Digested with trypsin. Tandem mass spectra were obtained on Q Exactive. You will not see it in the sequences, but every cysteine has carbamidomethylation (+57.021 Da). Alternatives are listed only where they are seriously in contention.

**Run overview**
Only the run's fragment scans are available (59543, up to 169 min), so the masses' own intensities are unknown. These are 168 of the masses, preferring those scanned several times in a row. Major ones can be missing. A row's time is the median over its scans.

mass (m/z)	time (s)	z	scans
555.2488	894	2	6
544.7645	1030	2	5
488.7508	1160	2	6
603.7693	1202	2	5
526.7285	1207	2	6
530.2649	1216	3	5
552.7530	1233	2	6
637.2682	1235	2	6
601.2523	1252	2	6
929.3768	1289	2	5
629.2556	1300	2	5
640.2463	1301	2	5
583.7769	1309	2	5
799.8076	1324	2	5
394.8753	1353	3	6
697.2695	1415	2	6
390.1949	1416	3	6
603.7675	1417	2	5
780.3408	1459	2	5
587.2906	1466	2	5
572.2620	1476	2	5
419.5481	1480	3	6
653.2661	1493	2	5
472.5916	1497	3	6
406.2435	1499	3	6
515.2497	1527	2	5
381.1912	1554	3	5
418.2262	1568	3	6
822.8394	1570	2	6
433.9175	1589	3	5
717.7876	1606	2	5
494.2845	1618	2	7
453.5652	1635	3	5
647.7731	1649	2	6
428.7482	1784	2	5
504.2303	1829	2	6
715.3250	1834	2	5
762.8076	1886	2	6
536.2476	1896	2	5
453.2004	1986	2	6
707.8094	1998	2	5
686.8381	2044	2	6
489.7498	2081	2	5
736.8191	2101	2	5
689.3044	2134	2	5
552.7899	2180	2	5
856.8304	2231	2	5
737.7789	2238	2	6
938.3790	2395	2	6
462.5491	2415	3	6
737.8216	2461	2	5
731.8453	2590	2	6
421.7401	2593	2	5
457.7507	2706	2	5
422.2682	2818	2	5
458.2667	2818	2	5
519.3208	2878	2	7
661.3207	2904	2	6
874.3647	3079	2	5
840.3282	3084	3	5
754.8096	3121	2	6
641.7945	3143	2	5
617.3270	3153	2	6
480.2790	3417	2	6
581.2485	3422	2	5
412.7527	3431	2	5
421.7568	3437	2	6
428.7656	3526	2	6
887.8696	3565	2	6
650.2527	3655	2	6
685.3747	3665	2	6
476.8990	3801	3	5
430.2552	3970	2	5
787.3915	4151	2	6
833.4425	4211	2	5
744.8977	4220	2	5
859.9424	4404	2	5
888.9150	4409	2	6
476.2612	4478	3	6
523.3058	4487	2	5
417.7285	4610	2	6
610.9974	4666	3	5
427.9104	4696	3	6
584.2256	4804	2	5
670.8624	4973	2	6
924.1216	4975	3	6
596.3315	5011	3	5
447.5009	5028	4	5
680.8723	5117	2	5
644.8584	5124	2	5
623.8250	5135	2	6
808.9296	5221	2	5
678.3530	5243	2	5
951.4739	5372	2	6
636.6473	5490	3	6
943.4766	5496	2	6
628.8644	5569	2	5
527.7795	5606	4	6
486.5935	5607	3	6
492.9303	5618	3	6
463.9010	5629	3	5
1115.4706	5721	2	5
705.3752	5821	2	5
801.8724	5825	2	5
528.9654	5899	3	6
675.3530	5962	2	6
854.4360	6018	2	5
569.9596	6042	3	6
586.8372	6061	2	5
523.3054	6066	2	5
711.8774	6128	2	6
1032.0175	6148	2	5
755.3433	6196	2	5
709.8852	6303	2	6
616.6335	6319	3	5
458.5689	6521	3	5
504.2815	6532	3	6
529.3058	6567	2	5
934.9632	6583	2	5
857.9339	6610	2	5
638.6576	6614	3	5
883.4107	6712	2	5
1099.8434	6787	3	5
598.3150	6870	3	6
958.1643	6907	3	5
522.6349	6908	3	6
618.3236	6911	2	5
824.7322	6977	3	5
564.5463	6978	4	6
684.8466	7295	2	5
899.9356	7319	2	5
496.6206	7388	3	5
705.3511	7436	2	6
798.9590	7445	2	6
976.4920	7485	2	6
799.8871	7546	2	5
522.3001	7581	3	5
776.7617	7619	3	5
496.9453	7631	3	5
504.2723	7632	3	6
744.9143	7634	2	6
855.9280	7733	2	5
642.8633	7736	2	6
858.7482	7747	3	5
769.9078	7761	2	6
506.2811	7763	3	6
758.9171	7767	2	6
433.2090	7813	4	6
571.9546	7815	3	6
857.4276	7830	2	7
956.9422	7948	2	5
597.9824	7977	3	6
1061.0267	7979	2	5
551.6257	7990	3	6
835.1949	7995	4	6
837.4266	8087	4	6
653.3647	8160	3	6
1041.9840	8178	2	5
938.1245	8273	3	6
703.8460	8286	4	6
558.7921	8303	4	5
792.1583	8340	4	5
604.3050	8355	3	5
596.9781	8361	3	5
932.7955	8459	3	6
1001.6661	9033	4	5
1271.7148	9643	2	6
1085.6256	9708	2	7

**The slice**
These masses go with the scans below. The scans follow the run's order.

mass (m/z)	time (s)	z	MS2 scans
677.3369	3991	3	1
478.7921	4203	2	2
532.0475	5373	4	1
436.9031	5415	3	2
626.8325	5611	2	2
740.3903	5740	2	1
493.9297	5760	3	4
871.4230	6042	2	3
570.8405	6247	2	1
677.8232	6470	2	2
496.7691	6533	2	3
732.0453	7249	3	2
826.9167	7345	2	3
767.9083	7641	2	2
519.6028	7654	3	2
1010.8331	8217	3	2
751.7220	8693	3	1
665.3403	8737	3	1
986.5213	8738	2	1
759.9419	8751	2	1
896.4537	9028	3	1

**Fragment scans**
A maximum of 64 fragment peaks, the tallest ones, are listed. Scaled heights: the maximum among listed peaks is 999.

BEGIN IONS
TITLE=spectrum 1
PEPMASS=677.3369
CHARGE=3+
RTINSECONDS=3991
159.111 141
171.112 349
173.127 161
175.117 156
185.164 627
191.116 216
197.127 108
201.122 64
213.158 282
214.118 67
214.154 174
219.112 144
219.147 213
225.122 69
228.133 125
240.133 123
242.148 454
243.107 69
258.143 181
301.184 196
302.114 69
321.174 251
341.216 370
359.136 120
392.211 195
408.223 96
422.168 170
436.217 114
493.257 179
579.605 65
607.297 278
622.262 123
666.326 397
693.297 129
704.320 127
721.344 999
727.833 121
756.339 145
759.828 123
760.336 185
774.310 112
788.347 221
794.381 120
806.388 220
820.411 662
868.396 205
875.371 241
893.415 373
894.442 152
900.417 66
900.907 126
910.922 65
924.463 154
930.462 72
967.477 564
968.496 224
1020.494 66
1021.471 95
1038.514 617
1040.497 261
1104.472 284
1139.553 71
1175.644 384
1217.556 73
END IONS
Assignments: 321.174 = y3; 392.211 = y4; 493.257 = y5; 607.297 = y6; 721.344 = y7; 820.411 = y8; 967.477 = y9; 1038.514 = y10; 806.388 = b7; 893.415 = b8; 704.320 = y7-17; 1020.494 = y10-18; 159.111 = a2; 240.133 = internal-SVA-18; 258.143 = internal-SVA
Rank 1: VSIM[Oxidation]KACSVAFVNNTASSK - 99%

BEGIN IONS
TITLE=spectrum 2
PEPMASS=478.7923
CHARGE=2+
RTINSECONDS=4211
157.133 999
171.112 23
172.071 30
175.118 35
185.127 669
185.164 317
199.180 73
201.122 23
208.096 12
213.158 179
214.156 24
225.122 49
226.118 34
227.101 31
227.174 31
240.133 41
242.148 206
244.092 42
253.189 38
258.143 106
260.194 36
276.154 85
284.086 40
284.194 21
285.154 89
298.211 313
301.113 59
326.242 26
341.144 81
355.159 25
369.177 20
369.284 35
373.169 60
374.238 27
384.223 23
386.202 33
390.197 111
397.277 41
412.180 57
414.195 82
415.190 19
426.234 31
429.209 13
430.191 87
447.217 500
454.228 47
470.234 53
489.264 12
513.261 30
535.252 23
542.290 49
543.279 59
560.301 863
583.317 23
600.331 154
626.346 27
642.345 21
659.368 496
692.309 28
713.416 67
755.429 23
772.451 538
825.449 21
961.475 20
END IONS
Assignments: 276.154 = y2; 390.197 = y3; 447.217 = y4; 560.301 = y5; 659.368 = y6; 772.451 = y7; 185.127 = b2; 298.211 = b3; 397.277 = b4; 258.143 = y2-18; 373.169 = y3-17; 429.209 = y4-18; 430.191 = y4-17; 542.290 = y5-18; 543.279 = y5-17; 642.345 = y6-17; 755.429 = y7-17; 157.133 = a2; 369.284 = a4; 171.112 = internal-IG; 172.071 = internal-GN; 185.164 = internal-LV-28; 199.180 = internal-IL-28; 213.158 = internal-LV; 227.174 = internal-IL; 244.092 = internal-NE; 285.154 = internal-IGN; 301.113 = internal-GNE; 326.242 = internal-ILV; 384.223 = internal-VIGN; 414.195 = internal-IGNE
Rank 1: AILVIGNEK - 98%

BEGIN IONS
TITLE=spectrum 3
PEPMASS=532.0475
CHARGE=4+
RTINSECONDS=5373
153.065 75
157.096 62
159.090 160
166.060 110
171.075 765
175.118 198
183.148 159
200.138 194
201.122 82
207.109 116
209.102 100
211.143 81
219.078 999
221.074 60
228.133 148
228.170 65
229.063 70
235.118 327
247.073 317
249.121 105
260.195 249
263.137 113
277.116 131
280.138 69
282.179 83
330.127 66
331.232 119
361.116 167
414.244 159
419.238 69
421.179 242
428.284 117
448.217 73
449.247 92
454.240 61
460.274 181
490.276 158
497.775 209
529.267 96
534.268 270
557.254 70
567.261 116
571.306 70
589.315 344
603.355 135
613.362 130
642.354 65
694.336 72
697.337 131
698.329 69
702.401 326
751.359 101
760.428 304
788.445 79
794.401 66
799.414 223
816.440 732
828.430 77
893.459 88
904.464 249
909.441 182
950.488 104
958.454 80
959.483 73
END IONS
Assignments: 260.195 = y2; 331.232 = y3; 428.284 = y4; 613.362 = y6; 760.428 = y7; 449.247 = y8^2; 497.775 = y9^2; 228.170 = b2; 211.143 = b2-17; 159.090 = W immonium
Rank 1: VKPIAHAIWDPHFGQPAIK - 90%

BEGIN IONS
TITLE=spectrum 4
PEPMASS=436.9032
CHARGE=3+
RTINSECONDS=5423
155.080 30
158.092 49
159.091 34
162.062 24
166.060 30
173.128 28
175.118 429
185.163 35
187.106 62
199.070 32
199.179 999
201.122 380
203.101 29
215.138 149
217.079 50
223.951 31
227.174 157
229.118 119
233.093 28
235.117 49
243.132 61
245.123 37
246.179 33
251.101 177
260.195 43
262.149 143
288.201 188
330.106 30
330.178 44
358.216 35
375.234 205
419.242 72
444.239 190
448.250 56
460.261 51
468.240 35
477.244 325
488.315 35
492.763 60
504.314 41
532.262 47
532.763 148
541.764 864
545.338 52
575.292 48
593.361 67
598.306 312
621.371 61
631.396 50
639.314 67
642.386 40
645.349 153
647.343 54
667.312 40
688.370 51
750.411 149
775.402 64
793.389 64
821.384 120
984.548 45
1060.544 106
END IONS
Assignments: 175.118 = y1; 262.149 = y2; 375.234 = y3; 488.315 = y4; 545.338 = y5; 642.386 = y6; 541.764 = y10^2; 598.306 = y11^2; 227.174 = b2; 667.312 = b6; 821.384 = b8; 158.092 = y1-17; 245.123 = y2-17; 532.763 = y10-18^2; 199.179 = a2; 639.314 = a6; 793.389 = a8; 155.080 = internal-PG; 173.128 = internal-IS-28; 201.122 = internal-IS
Rank 1: LIESMAPGIISR plus a sodium ion in place of a proton (+21.982 Da), site not determined - 90%

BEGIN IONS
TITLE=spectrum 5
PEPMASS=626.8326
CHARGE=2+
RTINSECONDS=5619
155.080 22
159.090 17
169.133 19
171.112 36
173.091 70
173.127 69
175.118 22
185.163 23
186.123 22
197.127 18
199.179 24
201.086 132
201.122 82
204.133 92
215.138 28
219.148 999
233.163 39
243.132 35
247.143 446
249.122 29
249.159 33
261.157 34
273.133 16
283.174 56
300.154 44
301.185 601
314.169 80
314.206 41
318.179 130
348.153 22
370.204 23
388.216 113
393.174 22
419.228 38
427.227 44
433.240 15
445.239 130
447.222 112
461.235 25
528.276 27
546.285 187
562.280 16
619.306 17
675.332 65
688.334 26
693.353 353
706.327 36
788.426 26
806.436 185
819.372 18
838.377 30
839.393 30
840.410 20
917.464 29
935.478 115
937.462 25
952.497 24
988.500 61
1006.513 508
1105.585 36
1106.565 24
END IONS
Assignments: 204.133 = y2; 301.185 = y3; 388.216 = y4; 445.239 = y5; 546.285 = y6; 693.353 = y7; 806.436 = y8; 935.478 = y9; 1006.513 = y10; 1105.585 = y11; 247.143 = b2; 318.179 = b3; 447.222 = b4; 186.123 = y2-18; 283.174 = y3-18; 370.204 = y4-18; 427.227 = y5-18; 528.276 = y6-18; 788.426 = y8-18; 917.464 = y9-18; 988.500 = y10-18; 219.148 = a2; 419.228 = a4; 155.080 = internal-PG; 171.112 = internal-VA; 173.091 = internal-AE-28; 201.086 = internal-AE; 215.138 = internal-EI-28; 233.163 = internal-IF-28; 243.132 = internal-EI; 249.122 = internal-FT; 261.157 = internal-IF; 300.154 = internal-VAE; 314.169 = internal-AEI; 393.174 = internal-FTGS; 461.235 = internal-AEIF
Rank 1: FVAEIFTGSPGK - 99%

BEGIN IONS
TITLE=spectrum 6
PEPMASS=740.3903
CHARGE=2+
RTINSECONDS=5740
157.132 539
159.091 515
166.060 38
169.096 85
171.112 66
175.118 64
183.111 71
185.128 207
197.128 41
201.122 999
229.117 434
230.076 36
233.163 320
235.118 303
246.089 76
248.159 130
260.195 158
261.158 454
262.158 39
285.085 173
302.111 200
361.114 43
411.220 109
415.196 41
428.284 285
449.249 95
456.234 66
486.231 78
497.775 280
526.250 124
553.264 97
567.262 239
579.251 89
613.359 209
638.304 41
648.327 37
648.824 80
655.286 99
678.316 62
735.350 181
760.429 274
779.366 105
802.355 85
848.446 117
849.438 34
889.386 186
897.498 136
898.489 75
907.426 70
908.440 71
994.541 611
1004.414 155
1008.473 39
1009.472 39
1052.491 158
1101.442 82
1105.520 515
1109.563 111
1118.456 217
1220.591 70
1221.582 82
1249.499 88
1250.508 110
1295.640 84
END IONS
Relative to scan 3, the neutral mass is about 645.39 Da lighter. Recurring here: that scan's y2, y4, y6, y7, y8^2 and y9^2.
Assignments: 260.195 = y2; 428.284 = y4; 613.359 = y6; 760.429 = y7; 897.498 = y8; 449.249 = y8^2; 994.541 = y9; 497.775 = y9^2; 1109.563 = y10; 1295.640 = y11; 648.327 = y11^2; 185.128 = b2; 486.231 = b4; 1052.491 = b9; 1220.591 = b11; 157.132 = a2; 415.196 = internal-IWD; 567.262 = internal-PHFGQ; 159.091 = W immonium
Rank 1: AIWDPHFGQPAIK - 99%

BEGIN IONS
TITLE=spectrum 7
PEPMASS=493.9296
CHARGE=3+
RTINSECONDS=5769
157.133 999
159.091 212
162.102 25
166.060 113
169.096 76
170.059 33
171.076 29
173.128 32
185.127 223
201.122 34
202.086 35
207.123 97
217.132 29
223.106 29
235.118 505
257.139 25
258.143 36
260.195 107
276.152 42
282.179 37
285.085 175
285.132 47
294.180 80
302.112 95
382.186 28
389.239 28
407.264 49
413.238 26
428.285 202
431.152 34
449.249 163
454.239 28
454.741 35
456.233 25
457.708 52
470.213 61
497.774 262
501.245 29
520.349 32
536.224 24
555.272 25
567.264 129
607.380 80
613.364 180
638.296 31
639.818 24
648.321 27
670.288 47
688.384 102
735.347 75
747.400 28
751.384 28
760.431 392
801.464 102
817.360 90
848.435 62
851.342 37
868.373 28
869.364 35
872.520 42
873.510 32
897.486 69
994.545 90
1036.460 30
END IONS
The same neutral mass as scan 6, at another charge and at about the same time. Recurring here: that scan's y4, y6, y7, y8, y8^2, y9, y9^2 and y11^2.
Assignments: 260.195 = y2; 428.285 = y4; 613.364 = y6; 760.431 = y7; 897.486 = y8; 449.249 = y8^2; 994.545 = y9; 497.774 = y9^2; 648.321 = y11^2; 185.127 = b2; 639.818 = y11-17^2; 157.133 = a2; 169.096 = internal-PA; 207.123 = internal-PH-28; 235.118 = internal-PH; 257.139 = internal-HF-28; 282.179 = internal-PAI; 285.132 = internal-HF; 302.112 = internal-WD; 382.186 = internal-PHF; 470.213 = internal-HFGQ; 536.224 = internal-WDPH; 567.264 = internal-PHFGQ; 159.091 = W immonium
Rank 1: AIWDPHFGQPAIK - 99%

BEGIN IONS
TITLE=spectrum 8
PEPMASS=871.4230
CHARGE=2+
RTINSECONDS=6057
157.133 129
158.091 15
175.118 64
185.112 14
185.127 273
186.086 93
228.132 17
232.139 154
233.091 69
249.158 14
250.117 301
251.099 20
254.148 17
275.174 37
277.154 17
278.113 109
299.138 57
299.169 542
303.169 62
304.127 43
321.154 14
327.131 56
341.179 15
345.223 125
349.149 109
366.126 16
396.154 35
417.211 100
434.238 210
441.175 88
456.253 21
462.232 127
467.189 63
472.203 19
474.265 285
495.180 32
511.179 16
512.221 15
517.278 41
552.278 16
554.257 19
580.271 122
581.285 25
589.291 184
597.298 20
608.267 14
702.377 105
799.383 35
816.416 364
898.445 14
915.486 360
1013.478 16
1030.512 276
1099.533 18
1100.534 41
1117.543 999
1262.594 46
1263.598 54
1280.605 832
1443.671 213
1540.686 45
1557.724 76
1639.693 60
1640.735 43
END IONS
Assignments: 175.118 = y1; 232.139 = y2; 345.223 = y3; 474.265 = y4; 589.291 = y5; 702.377 = y6; 816.416 = y7; 915.486 = y8; 1030.512 = y9; 1117.543 = y10; 1280.605 = y11; 1443.671 = y12; 1557.724 = y13; 185.127 = b2; 299.169 = b3; 462.232 = b4; 158.091 = y1-17; 456.253 = y4-18; 1013.478 = y9-17; 1099.533 = y10-18; 1262.594 = y11-18; 1540.686 = y13-17; 608.267 = b5-17; 157.133 = a2; 434.238 = a4; 186.086 = internal-AN; 228.132 = internal-NI; 233.091 = internal-YS-18; 250.117 = internal-NY-28; 251.099 = internal-YS; 278.113 = internal-NY; 299.138 = internal-YY-28; 327.131 = internal-YY; 349.149 = internal-ANY; 366.126 = internal-YSD; 441.175 = internal-NYY; 472.203 = internal-NIDE; 1263.598 = y11-18 13C
Rank 1: LANYYSDVNIDEIGR - 99%

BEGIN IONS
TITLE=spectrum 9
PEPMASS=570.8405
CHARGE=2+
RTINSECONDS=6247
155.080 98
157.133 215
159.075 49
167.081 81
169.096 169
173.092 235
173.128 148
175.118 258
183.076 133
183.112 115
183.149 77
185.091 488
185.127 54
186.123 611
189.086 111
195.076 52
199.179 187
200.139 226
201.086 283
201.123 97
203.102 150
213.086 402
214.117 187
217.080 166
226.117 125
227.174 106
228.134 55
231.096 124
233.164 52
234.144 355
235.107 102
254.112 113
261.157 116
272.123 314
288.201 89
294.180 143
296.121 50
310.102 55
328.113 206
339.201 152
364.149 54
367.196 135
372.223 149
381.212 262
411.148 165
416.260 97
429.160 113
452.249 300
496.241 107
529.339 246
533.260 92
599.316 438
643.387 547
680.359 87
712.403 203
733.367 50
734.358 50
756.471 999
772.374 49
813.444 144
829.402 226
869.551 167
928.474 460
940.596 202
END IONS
Assignments: 175.118 = y1; 288.201 = y2; 416.260 = y3; 529.339 = y4; 643.387 = y5; 756.471 = y6; 869.551 = y7; 940.596 = y8; 201.086 = b2; 272.123 = b3; 183.076 = b2-18; 254.112 = b3-18; 367.196 = b4-18; 173.092 = a2
Rank 1: EAAILNLQLR - 99%

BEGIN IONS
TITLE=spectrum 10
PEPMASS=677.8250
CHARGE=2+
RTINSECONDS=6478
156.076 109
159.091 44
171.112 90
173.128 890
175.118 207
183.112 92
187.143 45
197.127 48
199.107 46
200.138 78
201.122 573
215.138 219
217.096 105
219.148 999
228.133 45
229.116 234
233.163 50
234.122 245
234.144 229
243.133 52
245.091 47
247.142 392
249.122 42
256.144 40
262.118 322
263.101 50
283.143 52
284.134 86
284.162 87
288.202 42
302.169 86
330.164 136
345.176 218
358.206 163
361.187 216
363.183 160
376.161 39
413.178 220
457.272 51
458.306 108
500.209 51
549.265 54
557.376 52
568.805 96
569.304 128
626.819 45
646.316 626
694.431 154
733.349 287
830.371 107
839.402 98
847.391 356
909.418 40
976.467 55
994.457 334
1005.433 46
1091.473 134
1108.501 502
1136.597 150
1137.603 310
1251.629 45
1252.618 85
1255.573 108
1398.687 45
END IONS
Assignments: 234.144 = y2; 363.183 = y3; 549.265 = y4; 646.316 = y5; 733.349 = y6; 847.391 = y7; 994.457 = y8; 1108.501 = y9; 1255.573 = y10; 247.142 = b2; 361.187 = b3; 345.176 = y3-18; 830.371 = y7-17; 1091.473 = y9-17; 219.148 = a2; 234.122 = internal-FN-28; 262.118 = internal-FN; 376.161 = internal-NFN; 413.178 = internal-PWE; 500.209 = internal-SPWE; 159.091 = W immonium
Rank 1: VFNFNSPWESK - 99%

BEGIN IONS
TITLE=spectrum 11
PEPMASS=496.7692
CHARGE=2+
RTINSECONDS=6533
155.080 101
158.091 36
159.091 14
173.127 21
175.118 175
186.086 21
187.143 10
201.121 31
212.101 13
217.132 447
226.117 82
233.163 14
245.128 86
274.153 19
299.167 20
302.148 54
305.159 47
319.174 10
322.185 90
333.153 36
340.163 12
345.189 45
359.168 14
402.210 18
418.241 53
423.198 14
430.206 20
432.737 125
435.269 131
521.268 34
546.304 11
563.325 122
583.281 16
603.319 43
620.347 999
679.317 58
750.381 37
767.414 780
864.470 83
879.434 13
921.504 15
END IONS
Assignments: 175.118 = y1; 322.185 = y2; 435.269 = y3; 563.325 = y4; 620.347 = y5; 767.414 = y6; 864.470 = y7; 432.737 = y7^2; 226.117 = b3; 430.206 = b5; 158.091 = y1-17; 305.159 = y2-17; 418.241 = y3-17; 546.304 = y4-17; 603.319 = y5-17; 750.381 = y6-17; 402.210 = a5; 155.080 = internal-GP; 186.086 = internal-GQ; 217.132 = internal-PF-28; 245.128 = internal-PF; 299.167 = internal-GQI; 302.148 = internal-GPF; 333.153 = internal-FGQ; 359.168 = internal-GPFG
Rank 1: AGPFGQIFR - 99%

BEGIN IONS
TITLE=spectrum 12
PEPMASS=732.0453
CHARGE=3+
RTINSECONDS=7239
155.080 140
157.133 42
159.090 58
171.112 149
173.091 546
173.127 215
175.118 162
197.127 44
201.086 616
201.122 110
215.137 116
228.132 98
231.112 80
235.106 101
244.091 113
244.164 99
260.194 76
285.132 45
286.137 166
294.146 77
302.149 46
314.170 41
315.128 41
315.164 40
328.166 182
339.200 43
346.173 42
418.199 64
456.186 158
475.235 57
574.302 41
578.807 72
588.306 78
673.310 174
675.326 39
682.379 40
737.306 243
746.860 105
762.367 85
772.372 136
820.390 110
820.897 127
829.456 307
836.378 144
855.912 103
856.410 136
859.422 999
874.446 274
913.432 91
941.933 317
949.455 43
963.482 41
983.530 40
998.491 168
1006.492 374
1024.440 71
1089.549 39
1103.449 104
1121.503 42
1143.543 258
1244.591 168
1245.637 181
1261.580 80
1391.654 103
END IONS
Assignments: 294.146 = y2; 737.306 = y6; 836.378 = y7; 949.455 = y8; 475.235 = y8^2; 201.122 = b2; 682.379 = b6; 829.456 = b7; 1245.637 = b11; 673.310 = y6-64; 578.807 = b10-18^2; 173.127 = a2
Rank 1: ISERPVFPFTAIVGQEEM[Oxidation]K - 90%

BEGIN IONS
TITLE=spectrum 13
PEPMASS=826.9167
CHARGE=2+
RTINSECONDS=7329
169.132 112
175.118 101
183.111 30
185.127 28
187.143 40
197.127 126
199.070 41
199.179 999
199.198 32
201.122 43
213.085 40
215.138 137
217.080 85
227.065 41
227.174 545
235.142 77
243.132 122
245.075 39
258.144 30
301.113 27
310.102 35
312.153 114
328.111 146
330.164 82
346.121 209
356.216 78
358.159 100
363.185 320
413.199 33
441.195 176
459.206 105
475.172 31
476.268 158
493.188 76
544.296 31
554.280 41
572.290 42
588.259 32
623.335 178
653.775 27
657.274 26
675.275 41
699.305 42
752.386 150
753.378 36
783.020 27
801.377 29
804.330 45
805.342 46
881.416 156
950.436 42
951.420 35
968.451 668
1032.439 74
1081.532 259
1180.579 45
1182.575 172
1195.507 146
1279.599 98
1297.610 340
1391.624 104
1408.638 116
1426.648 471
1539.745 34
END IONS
Assignments: 363.185 = y3; 476.268 = y4; 623.335 = y5; 752.386 = y6; 881.416 = y7; 968.451 = y8; 1081.532 = y9; 1182.575 = y10; 1297.610 = y11; 1426.648 = y12; 1539.745 = y13; 227.174 = b2; 356.216 = b3; 572.290 = b5; 258.144 = y2-18; 950.436 = y8-18; 951.420 = y8-17; 1279.599 = y11-18; 1408.638 = y12-18; 554.280 = b5-18; 199.179 = a2; 544.296 = a5; 183.111 = internal-LS-18; 187.143 = internal-TL-28; 197.127 = internal-TL-18; 199.070 = internal-DT-18; 201.122 = internal-LS; 215.138 = internal-TL; 217.080 = internal-DT; 227.065 = internal-ED-18; 243.132 = internal-LE; 245.075 = internal-ED; 312.153 = internal-DTL-18; 328.111 = internal-EDT-18; 330.164 = internal-DTL; 346.121 = internal-EDT; 358.159 = internal-LED; 459.206 = internal-LEDT; 493.188 = internal-SEEF
Rank 1: LLEDTLSEEFLSEK - 99%

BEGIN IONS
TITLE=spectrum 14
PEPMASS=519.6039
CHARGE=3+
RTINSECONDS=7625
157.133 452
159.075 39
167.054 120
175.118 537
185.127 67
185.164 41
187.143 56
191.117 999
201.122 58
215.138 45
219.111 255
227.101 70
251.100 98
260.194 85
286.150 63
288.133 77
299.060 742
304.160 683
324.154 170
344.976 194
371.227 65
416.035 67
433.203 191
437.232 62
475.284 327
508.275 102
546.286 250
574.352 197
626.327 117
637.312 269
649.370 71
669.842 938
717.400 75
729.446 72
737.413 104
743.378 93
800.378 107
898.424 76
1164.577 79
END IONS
Assignments: 175.118 = y1; 304.160 = y2; 433.203 = y3; 546.286 = y4; 626.327 = y11^2; 669.842 = y12^2; 743.378 = y13^2; 219.111 = b2; 898.424 = b9; 286.150 = y2-18; 288.133 = b3-18; 191.117 = a2; 159.075 = internal-SA; 187.143 = internal-LT-28; 215.138 = internal-LT; 251.100 = internal-VE[Cation:Na]
Rank 1: AFSAVELTGIIEER with a sodium ion in place of a proton (+21.982 Da); the site is not settled - 90%

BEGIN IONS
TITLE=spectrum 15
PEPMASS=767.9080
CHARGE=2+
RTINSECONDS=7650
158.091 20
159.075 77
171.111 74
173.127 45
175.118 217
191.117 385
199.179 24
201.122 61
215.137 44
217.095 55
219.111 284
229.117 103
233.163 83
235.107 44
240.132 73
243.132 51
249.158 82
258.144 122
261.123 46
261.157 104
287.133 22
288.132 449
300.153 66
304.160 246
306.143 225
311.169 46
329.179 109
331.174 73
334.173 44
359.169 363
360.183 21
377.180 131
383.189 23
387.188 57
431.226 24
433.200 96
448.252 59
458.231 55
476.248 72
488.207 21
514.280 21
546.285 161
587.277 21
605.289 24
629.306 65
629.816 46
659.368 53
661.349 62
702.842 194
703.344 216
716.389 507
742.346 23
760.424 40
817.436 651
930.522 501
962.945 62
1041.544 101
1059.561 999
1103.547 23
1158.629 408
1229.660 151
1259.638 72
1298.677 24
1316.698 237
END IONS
Relative to scan 14, the neutral mass is about 21.99 Da lighter. The peaks in common include that scan's b2, y1, y2, y3 and y4.
Assignments: 175.118 = y1; 304.160 = y2; 433.200 = y3; 546.285 = y4; 659.368 = y5; 716.389 = y6; 817.436 = y7; 930.522 = y8; 1059.561 = y9; 1158.629 = y10; 1229.660 = y11; 1316.698 = y12; 219.111 = b2; 306.143 = b3; 377.180 = b4; 476.248 = b5; 605.289 = b6; 158.091 = y1-17; 287.133 = y2-17; 1041.544 = y9-18; 1298.677 = y12-18; 288.132 = b3-18; 359.169 = b4-18; 587.277 = b6-18; 191.117 = a2; 448.252 = a5; 159.075 = internal-SA; 171.111 = internal-AV; 201.122 = internal-VE-28; 215.137 = internal-LT; 217.095 = internal-FS-18; 229.117 = internal-VE; 235.107 = internal-FS; 240.132 = internal-SAV-18; 243.132 = internal-EL; 258.144 = internal-SAV; 300.153 = internal-AVE
Rank 1: AFSAVELTGIIEER - 99%

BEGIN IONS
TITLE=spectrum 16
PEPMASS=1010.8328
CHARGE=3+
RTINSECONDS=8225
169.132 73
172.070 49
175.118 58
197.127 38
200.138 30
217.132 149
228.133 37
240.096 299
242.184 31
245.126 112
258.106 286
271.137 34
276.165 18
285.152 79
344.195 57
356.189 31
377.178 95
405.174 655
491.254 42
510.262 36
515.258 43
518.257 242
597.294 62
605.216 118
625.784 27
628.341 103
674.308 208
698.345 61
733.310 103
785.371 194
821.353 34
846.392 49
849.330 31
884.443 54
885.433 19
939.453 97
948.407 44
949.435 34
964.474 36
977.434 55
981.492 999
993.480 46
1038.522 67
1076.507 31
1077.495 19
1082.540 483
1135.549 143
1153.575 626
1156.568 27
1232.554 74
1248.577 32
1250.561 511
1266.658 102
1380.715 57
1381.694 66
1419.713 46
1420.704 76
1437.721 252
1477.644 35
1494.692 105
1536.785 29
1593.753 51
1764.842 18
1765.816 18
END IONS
Assignments: 175.118 = y1; 276.165 = y2; 510.262 = y4; 597.294 = y5; 698.345 = y6; 785.371 = y7; 884.443 = y8; 981.492 = y9; 491.254 = y9^2; 1082.540 = y10; 1153.575 = y11; 1266.658 = y12; 1437.721 = y14; 1536.785 = y15; 258.106 = b2; 405.174 = b3; 518.257 = b4; 1250.561 = b10; 625.784 = b10^2; 674.308 = b11^2; 1494.692 = b12; 1593.753 = b13; 939.453 = b16^2; 964.474 = y9-17; 1419.713 = y14-18; 1420.704 = y14-17; 240.096 = b2-18; 628.341 = b5-18; 1232.554 = b10-18; 1477.644 = b12-17; 377.178 = a3; 169.132 = internal-PV-28; 172.070 = internal-GN; 197.127 = internal-PV; 200.138 = internal-NL-28; 217.132 = internal-PF-28; 228.133 = internal-NL; 242.184 = internal-IK; 245.126 = internal-PF; 271.137 = internal-VGN; 285.152 = internal-GNL; 344.195 = internal-PFV; 356.189 = internal-GNLA; 515.258 = internal-PFVGN; 605.216 = internal-PYNDD
Rank 1: [Acetyl]-SQFIKPYNDDPFVGNLATPVSTSSFTR - 99%

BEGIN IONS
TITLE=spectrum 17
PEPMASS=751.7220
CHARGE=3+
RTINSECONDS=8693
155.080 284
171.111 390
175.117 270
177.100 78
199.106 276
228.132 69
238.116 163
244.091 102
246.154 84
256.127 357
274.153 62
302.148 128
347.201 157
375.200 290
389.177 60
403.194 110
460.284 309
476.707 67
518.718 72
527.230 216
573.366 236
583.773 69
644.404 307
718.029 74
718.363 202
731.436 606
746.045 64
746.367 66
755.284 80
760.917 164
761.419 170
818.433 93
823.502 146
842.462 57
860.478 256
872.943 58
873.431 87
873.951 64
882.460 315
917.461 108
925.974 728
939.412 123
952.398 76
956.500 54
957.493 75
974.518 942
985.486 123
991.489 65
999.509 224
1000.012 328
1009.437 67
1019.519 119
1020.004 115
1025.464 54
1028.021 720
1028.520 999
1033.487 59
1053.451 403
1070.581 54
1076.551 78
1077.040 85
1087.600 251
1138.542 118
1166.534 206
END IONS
Assignments: 175.117 = y1; 246.154 = y2; 347.201 = y3; 460.284 = y4; 573.366 = y5; 644.404 = y6; 731.436 = y7; 860.478 = y8; 974.518 = y9; 1087.600 = y10; 818.433 = y15^2; 882.460 = y17^2; 925.974 = y18^2; 999.509 = y19^2; 1028.021 = y20^2; 1076.551 = y21^2; 718.029 = y21^3; 199.106 = b2; 256.127 = b3; 403.194 = b4; 755.284 = b8; 939.412 = b10; 1053.451 = b11; 1166.534 = b12; 842.462 = y8-18; 956.500 = y9-18; 957.493 = y9-17; 1070.581 = y10-17; 873.951 = y17-17^2; 917.461 = y18-17^2; 238.116 = b3-18; 171.111 = a2; 228.132 = a3; 375.200 = a4; 1025.464 = a11; 1138.542 = a12; 746.045 = parent-17^3; 155.080 = internal-PG; 244.091 = internal-NE; 302.148 = internal-PGF; 389.177 = internal-PGFS; 1000.012 = y19^2 13C; 1028.520 = y20^2 13C
Rank 1: TPGFSGADLANLLNESAILTAR plus a sodium ion in place of a proton (+21.982 Da), site not determined - 90%

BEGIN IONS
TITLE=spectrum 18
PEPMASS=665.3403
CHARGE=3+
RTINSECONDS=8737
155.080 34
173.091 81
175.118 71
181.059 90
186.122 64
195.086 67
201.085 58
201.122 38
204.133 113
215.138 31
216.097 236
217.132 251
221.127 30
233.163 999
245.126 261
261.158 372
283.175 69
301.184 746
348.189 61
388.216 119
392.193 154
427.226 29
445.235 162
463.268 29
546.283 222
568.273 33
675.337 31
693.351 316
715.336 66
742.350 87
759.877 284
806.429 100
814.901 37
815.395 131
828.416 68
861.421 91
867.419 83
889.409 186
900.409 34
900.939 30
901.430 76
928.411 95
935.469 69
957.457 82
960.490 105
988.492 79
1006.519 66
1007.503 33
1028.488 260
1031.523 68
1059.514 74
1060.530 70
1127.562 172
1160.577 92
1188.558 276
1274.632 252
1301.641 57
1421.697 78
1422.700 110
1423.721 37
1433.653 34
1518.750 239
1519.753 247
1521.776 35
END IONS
Assignments: none
Rank 1: no confident match

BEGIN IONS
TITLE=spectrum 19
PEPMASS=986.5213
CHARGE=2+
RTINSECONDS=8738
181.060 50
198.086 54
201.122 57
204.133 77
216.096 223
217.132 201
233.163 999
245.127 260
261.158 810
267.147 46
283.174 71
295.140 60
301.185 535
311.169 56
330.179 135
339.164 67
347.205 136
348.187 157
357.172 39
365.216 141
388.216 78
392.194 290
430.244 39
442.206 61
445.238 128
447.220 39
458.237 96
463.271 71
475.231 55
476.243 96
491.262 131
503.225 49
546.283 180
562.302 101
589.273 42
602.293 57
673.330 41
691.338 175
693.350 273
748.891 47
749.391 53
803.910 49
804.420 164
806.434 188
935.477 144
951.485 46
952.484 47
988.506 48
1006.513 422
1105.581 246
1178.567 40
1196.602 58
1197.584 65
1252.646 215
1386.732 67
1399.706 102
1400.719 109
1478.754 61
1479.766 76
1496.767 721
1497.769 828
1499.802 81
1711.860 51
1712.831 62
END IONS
Compared with scan 5, this peptide measures about 719.38 Da heavier. The peaks in common include that scan's y4, y5, y6, y7, y8, y9, y10 and y11.
Assignments: 204.133 = y2; 301.185 = y3; 388.216 = y4; 445.238 = y5; 546.283 = y6; 693.350 = y7; 806.434 = y8; 935.477 = y9; 1006.513 = y10; 1105.581 = y11; 1252.646 = y12; 1399.706 = y13; 1496.767 = y14; 748.891 = y14^2; 1711.860 = y16; 261.158 = b2; 348.187 = b3; 476.243 = b4; 283.174 = y3-18; 988.506 = y10-18; 1478.754 = y14-18; 803.910 = y15-18^2; 330.179 = b3-18; 458.237 = b4-18; 233.163 = a2; 198.086 = internal-SQ-18; 201.122 = internal-LS; 216.096 = internal-SQ; 217.132 = internal-PF-28; 245.127 = internal-PF; 267.147 = internal-FF-28; 295.140 = internal-FF; 392.194 = internal-PFF; 447.220 = internal-FVAE; 491.262 = internal-PFFV; 562.302 = internal-PFFVA; 691.338 = internal-PFFVAE; 749.391 = y14^2 13C; 1400.719 = y13 13C; 1479.766 = y14-18 13C; 1497.769 = y14 13C
Rank 1: FLSQPFFVAEIFTGSPGK - 90%

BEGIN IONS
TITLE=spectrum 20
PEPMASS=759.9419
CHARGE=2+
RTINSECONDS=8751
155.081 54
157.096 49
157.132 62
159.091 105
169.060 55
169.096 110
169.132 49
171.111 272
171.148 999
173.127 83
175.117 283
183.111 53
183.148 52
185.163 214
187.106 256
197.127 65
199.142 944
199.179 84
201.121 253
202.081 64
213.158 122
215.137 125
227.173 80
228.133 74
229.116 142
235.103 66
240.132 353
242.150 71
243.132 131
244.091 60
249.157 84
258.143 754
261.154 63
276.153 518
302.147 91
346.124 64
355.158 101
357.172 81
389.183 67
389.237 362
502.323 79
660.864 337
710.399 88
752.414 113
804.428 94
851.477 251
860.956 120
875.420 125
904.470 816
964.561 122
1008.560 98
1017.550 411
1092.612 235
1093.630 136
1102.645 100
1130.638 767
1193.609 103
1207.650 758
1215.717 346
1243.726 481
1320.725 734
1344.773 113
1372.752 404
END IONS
Assignments: 276.153 = y2; 389.237 = y3; 502.323 = y4; 752.414 = y6; 851.477 = y7; 964.561 = y8; 1092.612 = y9; 1207.650 = y10; 1320.725 = y11; 660.864 = y11^2; 710.399 = y12^2; 199.142 = b2; 904.470 = b8; 1017.550 = b9; 1130.638 = b10; 1243.726 = b11; 1372.752 = b12; 258.143 = y2-18; 171.148 = a2; 1102.645 = a10; 1215.717 = a11; 185.163 = internal-VI-28; 199.179 = internal-IL-28; 201.121 = internal-ID-28; 213.158 = internal-VI; 215.137 = internal-IE-28; 227.173 = internal-IL; 229.116 = internal-ID; 242.150 = internal-QL; 243.132 = internal-IE; 244.091 = internal-DQ; 357.172 = internal-IDQ
Rank 1: VVIDQLVDILIEK + a sodium ion in place of a proton (+21.982 Da) (site open) - 90%

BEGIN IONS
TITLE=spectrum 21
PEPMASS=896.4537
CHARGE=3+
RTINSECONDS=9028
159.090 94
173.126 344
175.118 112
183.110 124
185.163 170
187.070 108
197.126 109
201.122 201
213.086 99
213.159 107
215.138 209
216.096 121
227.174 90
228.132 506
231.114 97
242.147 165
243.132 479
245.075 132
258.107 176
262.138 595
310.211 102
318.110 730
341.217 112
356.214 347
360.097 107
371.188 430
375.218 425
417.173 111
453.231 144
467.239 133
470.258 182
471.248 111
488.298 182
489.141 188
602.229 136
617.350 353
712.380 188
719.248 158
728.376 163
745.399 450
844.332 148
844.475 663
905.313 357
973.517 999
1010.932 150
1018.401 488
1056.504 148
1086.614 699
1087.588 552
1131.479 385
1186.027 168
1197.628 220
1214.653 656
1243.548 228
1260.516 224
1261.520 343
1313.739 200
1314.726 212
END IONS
Assignments: 262.138 = y2; 375.218 = y3; 488.298 = y4; 617.350 = y5; 745.399 = y6; 844.475 = y7; 973.517 = y8; 1086.614 = y9; 1214.653 = y10; 1313.739 = y11; 187.070 = b2; 318.110 = b3; 417.173 = b4; 905.313 = b8; 1018.401 = b9; 1131.479 = b10; 1260.516 = b11; 728.376 = y6-17; 1197.628 = y10-17; 185.163 = internal-LV-28; 213.159 = internal-LV; 215.138 = internal-EL-28; 227.174 = internal-LL; 228.132 = internal-VQ; 231.114 = internal-MV; 242.147 = internal-QL; 243.132 = internal-EL; 245.075 = internal-DE; 258.107 = internal-QE; 341.217 = internal-LVQ; 356.214 = internal-ELL; 371.188 = internal-QLE; 470.258 = internal-ELVQ; 489.141 = internal-DDEE; 1261.520 = b11 13C
Rank 1: ADMVDDEELLELVQLEVQELLDK with an M+1 precursor - 99%

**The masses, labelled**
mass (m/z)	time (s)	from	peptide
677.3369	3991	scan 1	VSIM[Oxidation]KACSVAFVNNTASSK
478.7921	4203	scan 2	AILVIGNEK
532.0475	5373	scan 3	VKPIAHAIWDPHFGQPAIK
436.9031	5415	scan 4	LIESMAPGIISR and a sodium ion in place of a proton (+21.982 Da), position not fixed by the fragments
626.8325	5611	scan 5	FVAEIFTGSPGK
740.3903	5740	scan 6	AIWDPHFGQPAIK
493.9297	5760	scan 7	AIWDPHFGQPAIK
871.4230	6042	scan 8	LANYYSDVNIDEIGR
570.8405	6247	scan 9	EAAILNLQLR
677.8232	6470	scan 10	VFNFNSPWESK
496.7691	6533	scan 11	AGPFGQIFR
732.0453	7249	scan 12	ISERPVFPFTAIVGQEEM[Oxidation]K
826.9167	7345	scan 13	LLEDTLSEEFLSEK
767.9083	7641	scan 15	AFSAVELTGIIEER
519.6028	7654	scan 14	AFSAVELTGIIEER, carrying a sodium ion in place of a proton (+21.982 Da) at an undetermined site
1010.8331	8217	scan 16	[Acetyl]-SQFIKPYNDDPFVGNLATPVSTSSFTR
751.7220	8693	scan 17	TPGFSGADLANLLNESAILTAR and a sodium ion in place of a proton (+21.982 Da), position not fixed by the fragments
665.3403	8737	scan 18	not assigned
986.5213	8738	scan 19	FLSQPFFVAEIFTGSPGK
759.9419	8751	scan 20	VVIDQLVDILIEK + a sodium ion in place of a proton (+21.982 Da) (site open)
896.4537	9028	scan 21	ADMVDDEELLELVQLEVQELLDK with an M+1 precursor